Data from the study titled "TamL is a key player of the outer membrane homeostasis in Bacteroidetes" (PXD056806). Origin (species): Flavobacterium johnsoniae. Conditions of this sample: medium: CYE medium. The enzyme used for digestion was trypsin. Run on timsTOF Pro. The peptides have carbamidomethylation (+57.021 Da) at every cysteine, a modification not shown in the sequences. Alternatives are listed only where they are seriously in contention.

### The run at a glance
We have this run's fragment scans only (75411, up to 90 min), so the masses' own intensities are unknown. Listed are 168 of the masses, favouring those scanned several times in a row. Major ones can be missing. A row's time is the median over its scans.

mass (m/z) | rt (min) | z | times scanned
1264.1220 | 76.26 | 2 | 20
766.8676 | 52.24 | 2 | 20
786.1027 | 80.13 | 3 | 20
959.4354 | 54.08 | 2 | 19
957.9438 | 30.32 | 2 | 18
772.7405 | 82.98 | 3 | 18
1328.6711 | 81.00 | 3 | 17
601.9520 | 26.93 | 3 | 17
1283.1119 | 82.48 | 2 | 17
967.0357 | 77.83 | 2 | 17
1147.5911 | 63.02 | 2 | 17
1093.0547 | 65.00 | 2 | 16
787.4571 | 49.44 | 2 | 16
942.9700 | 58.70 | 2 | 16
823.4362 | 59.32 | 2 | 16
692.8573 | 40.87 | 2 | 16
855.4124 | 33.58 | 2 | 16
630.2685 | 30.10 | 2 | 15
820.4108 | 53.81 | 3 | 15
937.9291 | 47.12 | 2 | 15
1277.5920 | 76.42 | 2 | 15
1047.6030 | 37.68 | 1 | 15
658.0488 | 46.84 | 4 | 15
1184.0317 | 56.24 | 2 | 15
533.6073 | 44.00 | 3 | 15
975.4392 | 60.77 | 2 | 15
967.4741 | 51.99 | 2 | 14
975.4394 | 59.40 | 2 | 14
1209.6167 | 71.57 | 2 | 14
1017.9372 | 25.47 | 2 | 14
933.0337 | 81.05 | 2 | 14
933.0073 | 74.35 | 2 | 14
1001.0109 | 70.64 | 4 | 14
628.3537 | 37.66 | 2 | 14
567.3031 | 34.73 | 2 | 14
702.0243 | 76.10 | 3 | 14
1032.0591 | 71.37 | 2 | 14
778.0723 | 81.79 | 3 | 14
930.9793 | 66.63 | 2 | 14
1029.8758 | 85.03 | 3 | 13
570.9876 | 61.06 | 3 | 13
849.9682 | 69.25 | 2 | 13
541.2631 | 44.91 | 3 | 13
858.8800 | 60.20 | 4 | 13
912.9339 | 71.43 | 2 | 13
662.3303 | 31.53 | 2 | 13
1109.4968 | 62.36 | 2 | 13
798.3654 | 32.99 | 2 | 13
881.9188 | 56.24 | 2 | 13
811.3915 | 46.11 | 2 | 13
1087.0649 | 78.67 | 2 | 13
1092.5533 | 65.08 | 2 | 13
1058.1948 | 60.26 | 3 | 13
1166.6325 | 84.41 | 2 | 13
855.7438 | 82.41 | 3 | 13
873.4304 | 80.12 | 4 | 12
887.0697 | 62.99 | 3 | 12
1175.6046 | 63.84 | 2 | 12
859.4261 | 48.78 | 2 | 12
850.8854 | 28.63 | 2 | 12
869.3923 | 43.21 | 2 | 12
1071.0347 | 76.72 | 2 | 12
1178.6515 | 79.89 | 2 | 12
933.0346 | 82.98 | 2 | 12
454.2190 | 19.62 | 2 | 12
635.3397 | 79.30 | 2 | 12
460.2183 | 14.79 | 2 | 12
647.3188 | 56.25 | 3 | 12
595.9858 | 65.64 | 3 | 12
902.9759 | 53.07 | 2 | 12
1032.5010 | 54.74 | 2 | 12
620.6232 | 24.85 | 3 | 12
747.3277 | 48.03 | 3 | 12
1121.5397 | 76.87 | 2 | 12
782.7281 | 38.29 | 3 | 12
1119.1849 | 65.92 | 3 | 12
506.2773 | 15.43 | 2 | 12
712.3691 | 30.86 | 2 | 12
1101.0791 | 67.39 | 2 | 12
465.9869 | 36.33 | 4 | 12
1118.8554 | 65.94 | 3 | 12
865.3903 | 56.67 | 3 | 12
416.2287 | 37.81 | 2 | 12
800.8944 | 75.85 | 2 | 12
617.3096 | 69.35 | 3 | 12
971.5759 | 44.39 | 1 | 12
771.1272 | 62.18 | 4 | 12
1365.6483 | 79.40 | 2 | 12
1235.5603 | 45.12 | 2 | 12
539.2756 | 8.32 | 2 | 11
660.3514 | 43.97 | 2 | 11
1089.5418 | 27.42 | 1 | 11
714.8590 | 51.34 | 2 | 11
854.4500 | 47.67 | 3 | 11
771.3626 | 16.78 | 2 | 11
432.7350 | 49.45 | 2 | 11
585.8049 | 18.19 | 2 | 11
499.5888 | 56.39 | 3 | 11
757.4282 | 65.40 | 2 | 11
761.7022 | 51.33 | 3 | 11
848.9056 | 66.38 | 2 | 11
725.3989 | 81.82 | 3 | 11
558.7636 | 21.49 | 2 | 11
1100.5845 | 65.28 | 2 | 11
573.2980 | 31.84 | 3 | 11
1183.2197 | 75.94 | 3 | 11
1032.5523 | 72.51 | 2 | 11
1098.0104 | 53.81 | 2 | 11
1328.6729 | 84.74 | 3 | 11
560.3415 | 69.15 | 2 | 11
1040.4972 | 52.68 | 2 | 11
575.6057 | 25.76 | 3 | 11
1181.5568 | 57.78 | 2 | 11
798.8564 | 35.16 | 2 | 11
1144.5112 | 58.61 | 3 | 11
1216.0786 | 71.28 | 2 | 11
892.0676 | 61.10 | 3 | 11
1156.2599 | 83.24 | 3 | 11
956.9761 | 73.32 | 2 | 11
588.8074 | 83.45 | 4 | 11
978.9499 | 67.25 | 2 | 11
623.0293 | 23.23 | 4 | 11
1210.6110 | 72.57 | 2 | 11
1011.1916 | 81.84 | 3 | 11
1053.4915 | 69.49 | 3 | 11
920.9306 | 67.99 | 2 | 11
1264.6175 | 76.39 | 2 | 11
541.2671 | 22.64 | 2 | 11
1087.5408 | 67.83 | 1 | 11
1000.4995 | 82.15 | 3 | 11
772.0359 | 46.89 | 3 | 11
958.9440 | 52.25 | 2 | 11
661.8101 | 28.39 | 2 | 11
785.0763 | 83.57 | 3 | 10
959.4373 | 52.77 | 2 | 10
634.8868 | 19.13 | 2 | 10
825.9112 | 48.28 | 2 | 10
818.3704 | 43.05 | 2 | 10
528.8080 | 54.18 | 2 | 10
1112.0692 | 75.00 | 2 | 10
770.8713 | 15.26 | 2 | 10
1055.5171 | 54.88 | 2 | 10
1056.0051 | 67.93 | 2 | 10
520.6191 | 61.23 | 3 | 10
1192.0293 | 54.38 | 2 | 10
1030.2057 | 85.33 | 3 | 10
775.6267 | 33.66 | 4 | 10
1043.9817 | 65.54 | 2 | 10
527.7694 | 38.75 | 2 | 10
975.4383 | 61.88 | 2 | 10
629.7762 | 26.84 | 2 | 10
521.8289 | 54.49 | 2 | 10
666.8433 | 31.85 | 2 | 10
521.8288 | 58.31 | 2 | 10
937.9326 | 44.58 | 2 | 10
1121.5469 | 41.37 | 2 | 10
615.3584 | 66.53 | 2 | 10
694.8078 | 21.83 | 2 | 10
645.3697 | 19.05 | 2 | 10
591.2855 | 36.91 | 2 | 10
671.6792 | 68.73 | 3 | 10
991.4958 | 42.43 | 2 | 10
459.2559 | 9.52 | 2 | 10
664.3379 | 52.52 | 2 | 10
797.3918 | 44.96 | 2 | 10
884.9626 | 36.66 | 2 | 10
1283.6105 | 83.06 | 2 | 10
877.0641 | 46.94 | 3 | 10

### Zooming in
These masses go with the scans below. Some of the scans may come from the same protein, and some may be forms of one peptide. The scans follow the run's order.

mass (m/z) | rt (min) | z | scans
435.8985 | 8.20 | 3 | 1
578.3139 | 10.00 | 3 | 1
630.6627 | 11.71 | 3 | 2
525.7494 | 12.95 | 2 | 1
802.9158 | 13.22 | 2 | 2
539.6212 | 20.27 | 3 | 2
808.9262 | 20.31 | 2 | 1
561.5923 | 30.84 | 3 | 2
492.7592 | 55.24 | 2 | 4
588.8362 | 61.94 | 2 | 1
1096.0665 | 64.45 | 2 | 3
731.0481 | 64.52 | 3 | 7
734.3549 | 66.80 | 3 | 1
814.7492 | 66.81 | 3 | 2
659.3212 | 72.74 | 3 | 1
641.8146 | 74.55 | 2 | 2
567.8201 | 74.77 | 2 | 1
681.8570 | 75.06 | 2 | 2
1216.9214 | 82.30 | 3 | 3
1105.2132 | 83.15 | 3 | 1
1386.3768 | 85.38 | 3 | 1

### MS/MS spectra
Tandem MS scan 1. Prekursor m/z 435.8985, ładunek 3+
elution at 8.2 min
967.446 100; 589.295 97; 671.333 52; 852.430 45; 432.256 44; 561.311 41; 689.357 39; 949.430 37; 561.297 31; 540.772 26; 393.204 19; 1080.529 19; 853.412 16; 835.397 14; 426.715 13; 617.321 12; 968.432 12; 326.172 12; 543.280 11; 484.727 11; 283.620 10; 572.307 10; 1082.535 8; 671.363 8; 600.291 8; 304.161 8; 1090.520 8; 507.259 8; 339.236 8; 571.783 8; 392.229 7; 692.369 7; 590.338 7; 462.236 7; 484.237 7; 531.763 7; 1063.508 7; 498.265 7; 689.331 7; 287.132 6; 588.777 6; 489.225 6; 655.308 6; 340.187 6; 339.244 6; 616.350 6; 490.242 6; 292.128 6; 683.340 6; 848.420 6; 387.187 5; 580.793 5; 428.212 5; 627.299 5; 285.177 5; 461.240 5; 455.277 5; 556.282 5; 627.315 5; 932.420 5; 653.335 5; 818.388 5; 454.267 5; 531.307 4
Candidate peptides:
1. KPIDYQEKER: 0.99
Source protein: Putative MetA-pathway of phenol degradation (SAMN05444388_105168, A0A1M5NYD2)
What each peak is:
| m/z | ion |
|---|---|
| 967.446 | y7+ |
| 589.295 | y9++ |
| 852.430 | y6+ |
| 432.256 | y3+ |
| 689.357 | y5+ |
| 949.430 | y7-H2O+ |
| 561.297 | y4+ |
| 540.772 | y8++ |
| 1080.529 | y8+ |
| 835.397 | y6-NH3+ |
| 426.715 | y6++ |
| 617.321 | b5+ |
| 326.172 | internal PID |
| 543.280 | y4-H2O+ |
| 600.291 | b5-NH3+ |
| 304.161 | y2+ |
| 339.236 | b3+ |
| 531.763 | y8-H2O++ |
| 1063.508 | y8-NH3+ |
| 287.132 | y2-NH3+ |
| 292.128 | internal YQ |
| 387.187 | internal EKE |
| 580.793 | y9-NH3++ |
| 454.267 | b4+ |

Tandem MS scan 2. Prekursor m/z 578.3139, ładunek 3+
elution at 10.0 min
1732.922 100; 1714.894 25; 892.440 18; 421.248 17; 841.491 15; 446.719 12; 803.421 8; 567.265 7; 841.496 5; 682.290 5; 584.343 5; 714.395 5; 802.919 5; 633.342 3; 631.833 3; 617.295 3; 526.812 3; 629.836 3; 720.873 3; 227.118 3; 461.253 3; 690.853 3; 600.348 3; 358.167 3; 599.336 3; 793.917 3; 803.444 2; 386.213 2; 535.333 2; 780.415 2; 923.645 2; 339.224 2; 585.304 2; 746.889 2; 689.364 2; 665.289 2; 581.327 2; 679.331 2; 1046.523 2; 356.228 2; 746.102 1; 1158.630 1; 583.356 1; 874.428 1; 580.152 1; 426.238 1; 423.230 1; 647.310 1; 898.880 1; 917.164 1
Candidate peptides:
1. KNIDNKKPIDYQEK: 0.90
Source protein: Putative MetA-pathway of phenol degradation (SAMN05444388_105168, A0A1M5NYD2)
What each peak is:
| m/z | ion |
|---|---|
| 1732.922 | prec+ |
| 892.440 | y7+ |
| 421.248 | b7++ |
| 841.491 | b7+ |
| 446.719 | y7++ |
| 803.421 | y13++ isotope |
| 802.919 | y13++ |
| 631.833 | y10++ |
| 617.295 | internal PIDYQ |
| 720.873 | b12-NH3++ |
| 461.253 | b8-NH3++ |
| 793.917 | b13++ |
| 585.304 | b5+ |
| 689.364 | y11++ |
| 665.289 | y5-NH3+ |
| 356.228 | b3+ |
| 874.428 | y7-H2O+ |

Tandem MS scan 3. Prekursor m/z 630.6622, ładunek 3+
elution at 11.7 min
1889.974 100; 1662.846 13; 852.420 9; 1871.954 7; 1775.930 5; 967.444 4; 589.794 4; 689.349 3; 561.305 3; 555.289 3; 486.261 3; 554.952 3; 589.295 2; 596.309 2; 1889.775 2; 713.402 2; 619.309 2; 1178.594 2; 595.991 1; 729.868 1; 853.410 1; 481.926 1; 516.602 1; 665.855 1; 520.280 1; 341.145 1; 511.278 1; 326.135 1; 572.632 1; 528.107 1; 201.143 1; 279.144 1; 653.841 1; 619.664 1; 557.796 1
Compared with scan 1, the neutral mass is about 584.29 Da heavier. Recurring here: scan 1's y4+, y5+, y6+, y7+ and y9++.
Candidate peptides:
1. NIDNKKPIDYQEKER: 0.99
Source protein: Putative MetA-pathway of phenol degradation (SAMN05444388_105168, A0A1M5NYD2)
What each peak is:
| m/z | ion |
|---|---|
| 1889.974 | prec+ |
| 1662.846 | y13+ |
| 852.420 | y6+ |
| 1775.930 | y14+ |
| 967.444 | y7+ |
| 689.349 | y5+ |
| 561.305 | y4+ |
| 555.289 | y13+++ isotope |
| 554.952 | y13+++ |
| 589.295 | y9++ |
| 713.402 | b6+ |
| 729.868 | b12++ |
| 511.278 | b9-NH3++ |
| 326.135 | b3-NH3+ |

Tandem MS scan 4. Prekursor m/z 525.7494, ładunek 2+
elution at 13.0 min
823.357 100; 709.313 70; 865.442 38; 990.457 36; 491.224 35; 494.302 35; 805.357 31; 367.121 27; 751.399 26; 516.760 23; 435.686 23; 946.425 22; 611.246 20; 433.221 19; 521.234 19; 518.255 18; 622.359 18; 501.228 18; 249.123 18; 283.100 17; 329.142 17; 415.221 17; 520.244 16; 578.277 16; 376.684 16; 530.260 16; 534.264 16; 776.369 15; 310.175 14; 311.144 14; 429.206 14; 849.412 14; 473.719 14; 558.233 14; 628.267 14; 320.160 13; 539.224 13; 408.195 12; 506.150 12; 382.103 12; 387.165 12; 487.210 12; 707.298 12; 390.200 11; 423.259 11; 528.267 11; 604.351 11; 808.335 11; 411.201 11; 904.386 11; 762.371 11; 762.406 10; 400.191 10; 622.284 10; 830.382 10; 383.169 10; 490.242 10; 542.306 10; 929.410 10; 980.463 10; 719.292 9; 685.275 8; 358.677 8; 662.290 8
Candidate peptides:
1. NLNSTMADGK: 0.99
Source protein: TonB-linked outer membrane protein, SusC/RagA family (SAMN05444388_103166, A0A1M5KPX7)
What each peak is:
| m/z | ion |
|---|---|
| 823.357 | y8+ |
| 709.313 | y7+ |
| 805.357 | y8-H2O+ |
| 521.234 | y5+ |
| 530.260 | b5+ |
| 429.206 | b4+ |
| 390.200 | y4+ |
| 411.201 | b4-H2O+ |
| 904.386 | b9+ |
| 622.284 | y6+ |

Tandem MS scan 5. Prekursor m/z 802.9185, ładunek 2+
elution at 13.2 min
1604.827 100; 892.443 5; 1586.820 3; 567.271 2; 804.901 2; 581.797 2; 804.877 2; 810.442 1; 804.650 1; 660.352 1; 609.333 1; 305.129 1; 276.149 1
Candidate peptides:
1. NIDNKKPIDYQEK: 0.90
Source protein: Putative MetA-pathway of phenol degradation (SAMN05444388_105168, A0A1M5NYD2)
What each peak is:
| m/z | ion |
|---|---|
| 1604.827 | prec+ |
| 892.443 | y7+ |
| 567.271 | y4+ |
| 810.442 | b7+ |

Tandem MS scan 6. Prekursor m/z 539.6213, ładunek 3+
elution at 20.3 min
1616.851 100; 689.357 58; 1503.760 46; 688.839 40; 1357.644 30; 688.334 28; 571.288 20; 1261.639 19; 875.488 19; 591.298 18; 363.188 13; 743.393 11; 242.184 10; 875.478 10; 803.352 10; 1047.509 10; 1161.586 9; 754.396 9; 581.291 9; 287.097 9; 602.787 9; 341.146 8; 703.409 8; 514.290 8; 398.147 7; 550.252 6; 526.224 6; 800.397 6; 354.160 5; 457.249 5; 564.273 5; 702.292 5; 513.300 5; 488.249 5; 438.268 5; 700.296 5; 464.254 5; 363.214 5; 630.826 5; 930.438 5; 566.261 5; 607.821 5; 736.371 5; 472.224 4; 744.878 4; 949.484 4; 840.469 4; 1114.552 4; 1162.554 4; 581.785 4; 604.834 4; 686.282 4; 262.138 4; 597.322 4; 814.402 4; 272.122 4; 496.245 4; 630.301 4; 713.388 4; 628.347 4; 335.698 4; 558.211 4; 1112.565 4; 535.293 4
Candidate peptides:
1. LKDVNGDGKVDLTDK: 0.99
Source protein: TonB-linked outer membrane protein, SusC/RagA family (SAMN05444388_103166, A0A1M5KPX7)
What each peak is:
| m/z | ion |
|---|---|
| 1616.851 | prec+ |
| 1503.760 | y14+ |
| 688.839 | y13++ isotope |
| 1357.644 | y13-H2O+ |
| 688.334 | y13++ |
| 571.288 | b11++ |
| 591.298 | y5+ |
| 363.188 | y3+ |
| 743.393 | y14-H2O++ |
| 242.184 | b2+ |
| 875.478 | y8+ |
| 1161.586 | y11+ |
| 581.291 | y11++ |
| 287.097 | internal NGD |
| 438.268 | b4-H2O+ |
| 464.254 | b9++ |
| 630.826 | y12++ |
| 262.138 | y2+ |

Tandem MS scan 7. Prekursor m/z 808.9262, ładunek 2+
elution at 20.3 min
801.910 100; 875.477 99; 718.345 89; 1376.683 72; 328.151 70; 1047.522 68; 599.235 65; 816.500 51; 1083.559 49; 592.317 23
Candidate peptides:
1. LKDVNGDGKVDLTDK: 0.60
2. something unlisted: 0.40
Source protein: TonB-linked outer membrane protein, SusC/RagA family (SAMN05444388_103166, A0A1M5KPX7), if the peptide is right
What each peak is:
| m/z | ion |
|---|---|
| 875.477 | y8+ |
| 1047.522 | y10+ |

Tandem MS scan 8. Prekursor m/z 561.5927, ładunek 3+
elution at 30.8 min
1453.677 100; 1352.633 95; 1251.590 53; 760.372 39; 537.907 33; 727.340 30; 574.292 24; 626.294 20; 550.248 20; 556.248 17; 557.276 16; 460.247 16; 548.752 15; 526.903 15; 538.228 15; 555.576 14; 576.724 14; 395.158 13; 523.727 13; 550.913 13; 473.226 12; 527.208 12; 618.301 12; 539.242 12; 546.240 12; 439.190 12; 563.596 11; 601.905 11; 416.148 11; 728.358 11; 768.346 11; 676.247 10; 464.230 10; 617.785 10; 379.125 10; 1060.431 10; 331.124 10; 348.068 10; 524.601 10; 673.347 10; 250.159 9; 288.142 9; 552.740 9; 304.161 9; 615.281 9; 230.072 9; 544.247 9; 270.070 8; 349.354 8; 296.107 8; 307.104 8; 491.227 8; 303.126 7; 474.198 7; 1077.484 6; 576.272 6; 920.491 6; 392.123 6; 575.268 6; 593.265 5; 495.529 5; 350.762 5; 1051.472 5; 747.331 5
Candidate peptides:
1. FGVNWMVNFDQTPQ: 0.40
2. something unlisted: 0.60
Source protein: VOC family protein (BKM63_09545, A0A1J7CQH8), if the peptide is right
What each peak is:
| m/z | ion |
|---|---|
| 473.226 | y4+ |
| 304.161 | b3+ |
| 1077.484 | b9-H2O+ |

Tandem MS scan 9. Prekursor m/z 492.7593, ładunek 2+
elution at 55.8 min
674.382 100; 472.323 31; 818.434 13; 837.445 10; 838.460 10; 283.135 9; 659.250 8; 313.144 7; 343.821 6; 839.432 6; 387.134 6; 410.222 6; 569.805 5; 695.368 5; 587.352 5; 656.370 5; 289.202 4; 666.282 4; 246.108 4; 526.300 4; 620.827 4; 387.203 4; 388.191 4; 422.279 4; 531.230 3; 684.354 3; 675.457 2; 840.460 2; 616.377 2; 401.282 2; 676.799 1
Candidate peptides:
1. FYSDAIIR: 0.99
Source protein: Putative MetA-pathway of phenol degradation (SAMN05444388_105168, A0A1M5NYD2)
What each peak is:
| m/z | ion |
|---|---|
| 674.382 | y6+ |
| 472.323 | y4+ |
| 837.445 | y7+ |
| 410.222 | y7-H2O++ |
| 587.352 | y5+ |
| 656.370 | y6-H2O+ |

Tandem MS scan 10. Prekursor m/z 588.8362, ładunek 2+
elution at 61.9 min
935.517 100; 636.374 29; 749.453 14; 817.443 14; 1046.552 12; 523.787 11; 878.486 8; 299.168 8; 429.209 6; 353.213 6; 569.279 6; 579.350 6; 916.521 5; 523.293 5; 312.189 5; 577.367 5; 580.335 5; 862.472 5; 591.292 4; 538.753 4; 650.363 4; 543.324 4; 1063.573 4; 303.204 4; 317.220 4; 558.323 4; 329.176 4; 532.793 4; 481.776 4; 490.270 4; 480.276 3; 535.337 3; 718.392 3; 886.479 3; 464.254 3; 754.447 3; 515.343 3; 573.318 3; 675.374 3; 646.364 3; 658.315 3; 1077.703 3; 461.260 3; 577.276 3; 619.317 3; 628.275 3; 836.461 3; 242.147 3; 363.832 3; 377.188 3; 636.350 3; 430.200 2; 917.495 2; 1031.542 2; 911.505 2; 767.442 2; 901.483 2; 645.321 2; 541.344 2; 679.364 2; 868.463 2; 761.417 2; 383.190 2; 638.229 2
Candidate peptides:
1. IQGEIGVYGIK: 0.99
Source protein: Putative MetA-pathway of phenol degradation (SAMN05444388_105168, A0A1M5NYD2)
What each peak is:
| m/z | ion |
|---|---|
| 935.517 | y9+ |
| 636.374 | y6+ |
| 749.453 | y7+ |
| 1046.552 | y10-NH3+ |
| 523.787 | y10-NH3++ |
| 878.486 | y8+ |
| 299.168 | b3+ |
| 579.350 | y5+ |
| 523.293 | b5-H2O+ |
| 1063.573 | y10+ |
| 317.220 | y3+ |
| 480.276 | y4+ |
| 242.147 | b2+ |
| 917.495 | y9-H2O+ |

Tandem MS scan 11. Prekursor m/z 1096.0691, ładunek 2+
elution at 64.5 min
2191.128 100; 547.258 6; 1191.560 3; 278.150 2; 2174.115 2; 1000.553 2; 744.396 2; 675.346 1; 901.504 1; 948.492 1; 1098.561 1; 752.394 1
Candidate peptides:
1. SGVVATATTLVGDGSSLKPGDMK: 0.60
2. something unlisted: 0.40
Source protein: TonB-linked outer membrane protein, SusC/RagA family (SAMN05444388_103166, A0A1M5KPX7), if the peptide is right
What each peak is:
| m/z | ion |
|---|---|
| 2191.128 | prec+ |
| 547.258 | y5+ |
| 1191.560 | y12+ |
| 278.150 | y2+ |
| 1000.553 | b11+ |
| 675.346 | y6+ |
| 901.504 | b10+ |
| 948.492 | b21-H2O++ |

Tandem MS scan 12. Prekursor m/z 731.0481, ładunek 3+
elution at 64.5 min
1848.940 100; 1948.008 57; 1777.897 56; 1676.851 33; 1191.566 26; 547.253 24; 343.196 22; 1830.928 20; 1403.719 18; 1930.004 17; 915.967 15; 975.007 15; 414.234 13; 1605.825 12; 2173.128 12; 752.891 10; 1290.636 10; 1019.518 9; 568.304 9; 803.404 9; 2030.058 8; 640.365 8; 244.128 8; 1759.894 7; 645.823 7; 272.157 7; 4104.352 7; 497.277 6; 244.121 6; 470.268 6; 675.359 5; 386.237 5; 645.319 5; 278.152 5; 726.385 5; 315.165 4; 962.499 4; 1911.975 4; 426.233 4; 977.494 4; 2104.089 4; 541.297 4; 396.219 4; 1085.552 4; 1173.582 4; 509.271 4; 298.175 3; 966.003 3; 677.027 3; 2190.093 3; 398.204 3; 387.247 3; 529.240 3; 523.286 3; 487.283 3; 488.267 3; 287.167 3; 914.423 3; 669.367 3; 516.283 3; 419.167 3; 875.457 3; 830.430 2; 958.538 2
Candidate peptides:
1. SGVVATATTLVGDGSSLKPGDMK: 0.99
Source protein: TonB-linked outer membrane protein, SusC/RagA family (SAMN05444388_103166, A0A1M5KPX7)
What each peak is:
| m/z | ion |
|---|---|
| 1848.940 | y19+ |
| 1948.008 | y20+ |
| 1777.897 | y18+ |
| 1676.851 | y17+ |
| 1191.566 | y12+ |
| 547.253 | y5+ |
| 343.196 | b4+ |
| 1830.928 | y19-H2O+ |
| 1403.719 | b16+ |
| 1930.004 | y20-H2O+ |
| 915.967 | y19-H2O++ |
| 414.234 | b5+ |
| 1605.825 | y16+ |
| 752.891 | y15++ |
| 1290.636 | y13+ |
| 1019.518 | y10+ |
| 568.304 | b7-H2O+ |
| 803.404 | y16++ |
| 2030.058 | y21-NH3+ |
| 244.128 | b3+ |
| 1759.894 | y18-H2O+ |
| 645.823 | y13++ |
| 497.277 | b6-H2O+ |
| 675.359 | y6+ |
| 386.237 | a5+ |
| 278.152 | y2+ |
| 962.499 | y9+ |
| 2104.089 | y22+ |
| 396.219 | b5-H2O+ |
| 966.003 | y20-NH3++ |
| 398.204 | internal KPGD |
| 529.240 | y5-H2O+ |
| 669.367 | b8-H2O+ |
| 875.457 | y8+ |
| 830.430 | y17-NH3++ |

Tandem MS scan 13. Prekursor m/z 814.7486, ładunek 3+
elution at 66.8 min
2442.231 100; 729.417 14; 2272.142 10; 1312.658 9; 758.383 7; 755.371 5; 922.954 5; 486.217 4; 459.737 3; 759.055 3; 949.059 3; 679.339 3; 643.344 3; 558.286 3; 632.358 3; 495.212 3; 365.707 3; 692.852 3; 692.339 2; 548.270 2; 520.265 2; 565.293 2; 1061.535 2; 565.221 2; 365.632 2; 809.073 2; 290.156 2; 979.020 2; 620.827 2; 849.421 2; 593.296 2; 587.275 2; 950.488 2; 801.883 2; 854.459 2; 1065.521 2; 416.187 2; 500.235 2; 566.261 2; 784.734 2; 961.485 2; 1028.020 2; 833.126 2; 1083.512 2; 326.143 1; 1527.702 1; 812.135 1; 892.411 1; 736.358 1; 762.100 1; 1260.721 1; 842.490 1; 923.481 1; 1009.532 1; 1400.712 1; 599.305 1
Candidate peptides:
1. AVADELHLTSFQAGCLPEDKLK: 0.90
Source protein: Heavy metal translocating P-type ATPase (Fjoh_3074, A5FFC0)
What each peak is:
| m/z | ion |
|---|---|
| 2442.231 | prec+ |
| 729.417 | y6+ |
| 2272.142 | y20+ |
| 1312.658 | b12+ |
| 486.217 | b5+ |
| 632.358 | y5+ |
| 692.339 | b13++ |
| 809.073 | prec-NH3+++ |
| 979.020 | y17++ |
| 620.827 | y11-H2O++ |
| 950.488 | b9+ |
| 1083.512 | b20-NH3++ |
| 736.358 | b7+ |
| 842.490 | y7+ |
| 599.305 | b6+ |

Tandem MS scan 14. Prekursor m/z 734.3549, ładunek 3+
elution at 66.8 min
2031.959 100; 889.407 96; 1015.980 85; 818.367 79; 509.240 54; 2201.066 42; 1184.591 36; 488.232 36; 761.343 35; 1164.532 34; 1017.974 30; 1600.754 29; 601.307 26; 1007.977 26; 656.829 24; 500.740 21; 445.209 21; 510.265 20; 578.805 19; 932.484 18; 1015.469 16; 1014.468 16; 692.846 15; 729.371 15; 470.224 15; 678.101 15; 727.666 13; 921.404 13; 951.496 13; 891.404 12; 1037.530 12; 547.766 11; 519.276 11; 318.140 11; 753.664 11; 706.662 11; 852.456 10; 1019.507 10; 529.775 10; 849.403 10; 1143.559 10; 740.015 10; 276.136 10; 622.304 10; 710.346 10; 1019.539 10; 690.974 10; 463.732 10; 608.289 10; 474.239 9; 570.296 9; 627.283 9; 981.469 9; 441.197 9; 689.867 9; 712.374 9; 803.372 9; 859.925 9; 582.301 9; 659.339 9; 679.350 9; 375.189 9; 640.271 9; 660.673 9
Candidate peptides:
1. AVADELHLTSFQAGCLPEDK: 0.90
Source protein: Heavy metal translocating P-type ATPase (Fjoh_3074, A5FFC0)
What each peak is:
| m/z | ion |
|---|---|
| 889.407 | y8+ |
| 1015.980 | y18++ |
| 818.367 | y7+ |
| 509.240 | y9++ |
| 1184.591 | b11+ |
| 488.232 | y4+ |
| 761.343 | y6+ |
| 1164.532 | y10+ |
| 1600.754 | b15+ |
| 601.307 | y5+ |
| 656.829 | b12++ |
| 445.209 | y8++ |
| 510.265 | b10-H2O++ |
| 932.484 | b9-H2O+ |
| 470.224 | y4-H2O+ |
| 1037.530 | b10+ |
| 519.276 | b10++ |
| 1019.507 | b10-H2O+ |
| 849.403 | y15-H2O++ |
| 276.136 | internal FQ |

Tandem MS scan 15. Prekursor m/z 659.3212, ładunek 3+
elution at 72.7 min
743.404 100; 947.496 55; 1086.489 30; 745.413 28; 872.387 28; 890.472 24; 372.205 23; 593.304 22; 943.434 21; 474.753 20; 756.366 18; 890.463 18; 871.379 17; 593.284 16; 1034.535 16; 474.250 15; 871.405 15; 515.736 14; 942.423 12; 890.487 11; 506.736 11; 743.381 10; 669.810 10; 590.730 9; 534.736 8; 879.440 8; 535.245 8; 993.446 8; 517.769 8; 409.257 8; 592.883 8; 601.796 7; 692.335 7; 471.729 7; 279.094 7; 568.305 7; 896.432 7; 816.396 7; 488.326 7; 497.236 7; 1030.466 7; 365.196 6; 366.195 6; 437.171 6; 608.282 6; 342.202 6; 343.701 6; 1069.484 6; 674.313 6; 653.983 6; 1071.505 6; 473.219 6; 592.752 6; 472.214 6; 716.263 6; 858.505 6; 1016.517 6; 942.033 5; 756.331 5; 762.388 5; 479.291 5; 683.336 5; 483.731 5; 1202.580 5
Candidate peptides:
1. HNLLDYDASGFGT[Dehydrated]DLSIR: 0.40
2. HNLLDYDASGFGTD[Dehydrated]LSIR: 0.40
3. HNLLDYDASGFGTDLS[Dehydrated]IR: 0.05
The doubt is over which residue is modified.
Source protein: Putative MetA-pathway of phenol degradation (SAMN05444388_105168, A0A1M5NYD2)
What each peak is (top candidate):
| m/z | ion |
|---|---|
| 743.404 | y7+ |
| 947.496 | y9+ |
| 1086.489 | b10+ |
| 890.472 | y8+ |
| 372.205 | y7++ |
| 593.304 | b5+ |
| 756.366 | b6+ |
| 1034.535 | y10+ |
| 474.250 | y9++ |
| 871.405 | b7+ |
| 942.423 | b8+ |
| 534.736 | b10-H2O++ |
| 517.769 | y10++ |
| 601.796 | y12-H2O++ |
| 692.335 | y13++ |
| 471.729 | b8++ |
| 488.326 | y4+ |
| 365.196 | b3+ |
| 437.171 | internal YDAS |
| 608.282 | b11-H2O++ |
| 342.202 | internal LLD |
| 343.701 | y6++ |
| 1016.517 | y10-H2O+ |
| 683.336 | y13-H2O++ |
| 1202.580 | y12-H2O+ |

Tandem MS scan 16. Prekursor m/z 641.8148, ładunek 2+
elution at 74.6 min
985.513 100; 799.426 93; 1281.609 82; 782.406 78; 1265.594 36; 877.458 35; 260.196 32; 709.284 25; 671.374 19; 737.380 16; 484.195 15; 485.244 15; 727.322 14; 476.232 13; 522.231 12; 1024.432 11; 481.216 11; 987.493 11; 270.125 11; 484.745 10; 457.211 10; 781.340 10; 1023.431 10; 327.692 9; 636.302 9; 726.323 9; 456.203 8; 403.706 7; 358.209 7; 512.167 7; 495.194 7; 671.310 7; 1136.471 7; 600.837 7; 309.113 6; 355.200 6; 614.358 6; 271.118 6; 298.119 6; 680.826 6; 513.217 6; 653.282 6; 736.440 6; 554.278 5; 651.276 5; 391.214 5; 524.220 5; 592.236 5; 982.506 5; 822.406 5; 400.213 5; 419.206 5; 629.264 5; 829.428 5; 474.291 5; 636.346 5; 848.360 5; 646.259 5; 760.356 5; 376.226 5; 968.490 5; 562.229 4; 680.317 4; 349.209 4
Candidate peptides: no confident match

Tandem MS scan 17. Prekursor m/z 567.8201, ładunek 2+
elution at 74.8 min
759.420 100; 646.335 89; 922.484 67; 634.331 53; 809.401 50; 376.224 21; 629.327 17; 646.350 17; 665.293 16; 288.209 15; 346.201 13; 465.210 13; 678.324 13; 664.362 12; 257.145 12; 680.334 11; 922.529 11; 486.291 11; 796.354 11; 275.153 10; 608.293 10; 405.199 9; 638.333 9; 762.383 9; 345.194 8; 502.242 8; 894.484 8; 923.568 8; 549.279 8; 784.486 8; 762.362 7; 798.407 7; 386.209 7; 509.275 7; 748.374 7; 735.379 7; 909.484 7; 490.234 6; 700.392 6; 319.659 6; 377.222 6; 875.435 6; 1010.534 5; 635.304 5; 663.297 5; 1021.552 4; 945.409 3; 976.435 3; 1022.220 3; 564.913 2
Candidate peptides: no reliable match

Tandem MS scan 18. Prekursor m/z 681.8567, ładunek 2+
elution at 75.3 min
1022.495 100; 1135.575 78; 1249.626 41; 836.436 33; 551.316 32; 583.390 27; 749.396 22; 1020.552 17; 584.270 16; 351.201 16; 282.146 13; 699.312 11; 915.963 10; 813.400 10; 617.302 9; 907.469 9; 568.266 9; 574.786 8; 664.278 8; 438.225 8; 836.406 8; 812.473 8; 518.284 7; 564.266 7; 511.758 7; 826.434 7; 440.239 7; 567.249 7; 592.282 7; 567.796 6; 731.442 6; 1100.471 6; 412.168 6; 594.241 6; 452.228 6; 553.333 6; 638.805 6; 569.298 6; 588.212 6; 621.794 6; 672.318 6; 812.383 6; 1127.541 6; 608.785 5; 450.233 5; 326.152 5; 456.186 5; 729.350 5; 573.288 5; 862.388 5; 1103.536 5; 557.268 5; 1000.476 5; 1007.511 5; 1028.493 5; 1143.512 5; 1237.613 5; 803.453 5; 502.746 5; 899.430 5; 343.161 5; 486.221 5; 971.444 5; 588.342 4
Candidate peptides: unassigned

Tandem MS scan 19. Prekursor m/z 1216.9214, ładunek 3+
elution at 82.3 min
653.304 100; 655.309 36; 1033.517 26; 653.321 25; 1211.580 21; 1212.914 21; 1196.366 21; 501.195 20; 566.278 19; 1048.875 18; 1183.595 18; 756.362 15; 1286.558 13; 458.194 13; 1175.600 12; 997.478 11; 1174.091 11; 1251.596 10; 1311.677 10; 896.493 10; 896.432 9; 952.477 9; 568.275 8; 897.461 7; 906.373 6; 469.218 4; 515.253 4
Candidate peptides:
1. WTNLDPVSGQLVTDPDALAALNANTTMWSPYMR: 0.60
2. something unlisted: 0.40
Source protein: TonB-linked outer membrane protein, SusC/RagA family (SAMN05444388_103166, A0A1M5KPX7), if the peptide is right
What each peak is:
| m/z | ion |
|---|---|
| 653.304 | y5+ |
| 1211.580 | b11+ |
| 566.278 | y4+ |
| 1286.558 | y10+ |
| 896.432 | b8-NH3+ |
| 469.218 | y3+ |
| 515.253 | b4+ |

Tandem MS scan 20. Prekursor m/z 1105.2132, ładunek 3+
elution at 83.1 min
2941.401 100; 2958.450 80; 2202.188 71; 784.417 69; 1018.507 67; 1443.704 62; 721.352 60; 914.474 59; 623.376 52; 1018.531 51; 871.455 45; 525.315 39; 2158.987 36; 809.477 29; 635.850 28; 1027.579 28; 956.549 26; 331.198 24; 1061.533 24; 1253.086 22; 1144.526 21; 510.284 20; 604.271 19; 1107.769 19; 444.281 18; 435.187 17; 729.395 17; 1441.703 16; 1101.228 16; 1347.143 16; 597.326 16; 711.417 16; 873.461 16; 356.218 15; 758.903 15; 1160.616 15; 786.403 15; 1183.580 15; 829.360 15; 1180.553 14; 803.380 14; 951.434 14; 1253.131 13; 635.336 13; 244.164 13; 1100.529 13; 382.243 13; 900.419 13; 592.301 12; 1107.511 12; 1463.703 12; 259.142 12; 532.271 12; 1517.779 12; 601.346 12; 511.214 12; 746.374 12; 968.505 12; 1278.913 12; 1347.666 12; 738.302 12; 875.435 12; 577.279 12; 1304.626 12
Candidate peptides:
1. ELIPAVSVFAGANFVGADNPYYFSPDGAISPK: 0.90
Source protein: Putative MetA-pathway of phenol degradation (SAMN05444388_105168, A0A1M5NYD2)
What each peak is:
| m/z | ion |
|---|---|
| 2941.401 | y29-NH3+ |
| 2958.450 | y29+ |
| 784.417 | y8+ |
| 721.352 | y13++ |
| 623.376 | b6+ |
| 1018.531 | y10+ |
| 871.455 | y9+ |
| 2158.987 | y20+ |
| 809.477 | b8+ |
| 1027.579 | b10+ |
| 956.549 | b9+ |
| 331.198 | y3+ |
| 1253.086 | y24++ |
| 444.281 | y4+ |
| 1441.703 | y13+ |
| 356.218 | b3+ |
| 244.164 | y2+ |

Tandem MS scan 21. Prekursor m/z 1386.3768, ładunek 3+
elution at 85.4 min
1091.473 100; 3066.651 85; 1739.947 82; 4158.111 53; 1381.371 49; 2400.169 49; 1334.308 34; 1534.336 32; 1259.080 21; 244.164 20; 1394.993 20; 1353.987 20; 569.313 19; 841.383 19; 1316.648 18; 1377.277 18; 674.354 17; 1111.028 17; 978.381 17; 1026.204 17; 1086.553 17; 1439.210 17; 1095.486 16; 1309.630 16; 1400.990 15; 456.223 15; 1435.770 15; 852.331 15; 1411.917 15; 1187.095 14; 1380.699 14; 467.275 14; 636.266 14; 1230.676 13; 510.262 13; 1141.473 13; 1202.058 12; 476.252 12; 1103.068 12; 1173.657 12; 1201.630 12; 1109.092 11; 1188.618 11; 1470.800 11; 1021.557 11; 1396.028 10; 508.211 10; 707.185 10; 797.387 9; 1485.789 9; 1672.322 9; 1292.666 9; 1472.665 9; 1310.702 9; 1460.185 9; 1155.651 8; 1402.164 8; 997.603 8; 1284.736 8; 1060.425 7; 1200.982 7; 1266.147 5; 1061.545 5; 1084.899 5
Candidate peptides:
1. ASYGEAGNNNIPVGQQTQIFQSIPTAWINGVTSVWAIPK: 0.90
Source protein: TonB-linked outer membrane protein, SusC/RagA family (SAMN05444388_103166, A0A1M5KPX7)
What each peak is:
| m/z | ion |
|---|---|
| 1091.473 | b11+ |
| 3066.651 | y28+ |
| 1739.947 | y16+ |
| 2400.169 | b23-H2O+ |
| 244.164 | y2+ |
| 978.381 | b10+ |
| 456.223 | internal NNNI |
| 1435.770 | y26++ |
| 1380.699 | prec-NH3+++ |
| 636.266 | b7+ |
| 476.252 | internal IFQS |
| 1470.800 | y13+ |
| 508.211 | b5+ |
| 1472.665 | b15+ |
| 1155.651 | y21-H2O++ |
| 1284.736 | y12+ |

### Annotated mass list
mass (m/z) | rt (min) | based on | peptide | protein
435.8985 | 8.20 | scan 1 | KPIDYQEKER | Putative MetA-pathway of phenol degradation (A0A1M5NYD2)
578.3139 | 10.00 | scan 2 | KNIDNKKPIDYQEK | Putative MetA-pathway of phenol degradation (A0A1M5NYD2)
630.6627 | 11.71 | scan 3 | NIDNKKPIDYQEKER | Putative MetA-pathway of phenol degradation (A0A1M5NYD2)
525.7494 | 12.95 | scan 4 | NLNSTMADGK | TonB-linked outer membrane protein, SusC/RagA family (A0A1M5KPX7)
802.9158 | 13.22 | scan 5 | NIDNKKPIDYQEK | Putative MetA-pathway of phenol degradation (A0A1M5NYD2)
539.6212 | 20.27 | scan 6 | LKDVNGDGKVDLTDK | TonB-linked outer membrane protein, SusC/RagA family (A0A1M5KPX7)
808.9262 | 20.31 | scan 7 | LKDVNGDGKVDLTDK (uncertain) | TonB-linked outer membrane protein, SusC/RagA family (A0A1M5KPX7), if the peptide is right
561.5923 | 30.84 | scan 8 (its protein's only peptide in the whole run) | FGVNWMVNFDQTPQ (only a guess) | VOC family protein (A0A1J7CQH8), if the peptide is right (rests on one peptide)
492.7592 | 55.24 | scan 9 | FYSDAIIR | Putative MetA-pathway of phenol degradation (A0A1M5NYD2)
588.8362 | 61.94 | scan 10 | IQGEIGVYGIK | Putative MetA-pathway of phenol degradation (A0A1M5NYD2)
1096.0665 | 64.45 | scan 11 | SGVVATATTLVGDGSSLKPGDMK (uncertain) | TonB-linked outer membrane protein, SusC/RagA family (A0A1M5KPX7), if the peptide is right
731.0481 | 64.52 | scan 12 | SGVVATATTLVGDGSSLKPGDMK | TonB-linked outer membrane protein, SusC/RagA family (A0A1M5KPX7)
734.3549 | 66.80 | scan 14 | AVADELHLTSFQAGCLPEDK | Heavy metal translocating P-type ATPase (A5FFC0)
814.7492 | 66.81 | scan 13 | AVADELHLTSFQAGCLPEDKLK | Heavy metal translocating P-type ATPase (A5FFC0)
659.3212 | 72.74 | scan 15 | HNLLDYDASGFGT[Dehydrated]DLSIR (site uncertain) | Putative MetA-pathway of phenol degradation (A0A1M5NYD2)
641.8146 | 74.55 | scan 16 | unassigned | -
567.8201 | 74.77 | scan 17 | unassigned | -
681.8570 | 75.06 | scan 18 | unassigned | -
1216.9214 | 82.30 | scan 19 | WTNLDPVSGQLVTDPDALAALNANTTMWSPYMR (uncertain) | TonB-linked outer membrane protein, SusC/RagA family (A0A1M5KPX7), if the peptide is right
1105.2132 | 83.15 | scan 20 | ELIPAVSVFAGANFVGADNPYYFSPDGAISPK | Putative MetA-pathway of phenol degradation (A0A1M5NYD2)
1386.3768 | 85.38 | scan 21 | ASYGEAGNNNIPVGQQTQIFQSIPTAWINGVTSVWAIPK | TonB-linked outer membrane protein, SusC/RagA family (A0A1M5KPX7)

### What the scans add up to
- Scans 1, 2, 3, 5, 9, 10, 15 and 20: 8 peptides of Putative MetA-pathway of phenol degradation (SAMN05444388_105168, A0A1M5NYD2). These scans cover residues 57-67, 70-87, 157-188, 247-254 and 311-326 of its 333 residues.
- Scans 4, 6, 12 and 21: 4 peptides of TonB-linked outer membrane protein, SusC/RagA family (SAMN05444388_103166, A0A1M5KPX7). These scans cover residues 657-695, 852-889 and 945-954 of its 1080 residues. Scans 7, 11 and 19 may belong here too.
- Scans 13 and 14: 2 peptides of Heavy metal translocating P-type ATPase (Fjoh_3074, A5FFC0). These scans cover residues 695-716 of its 845 residues.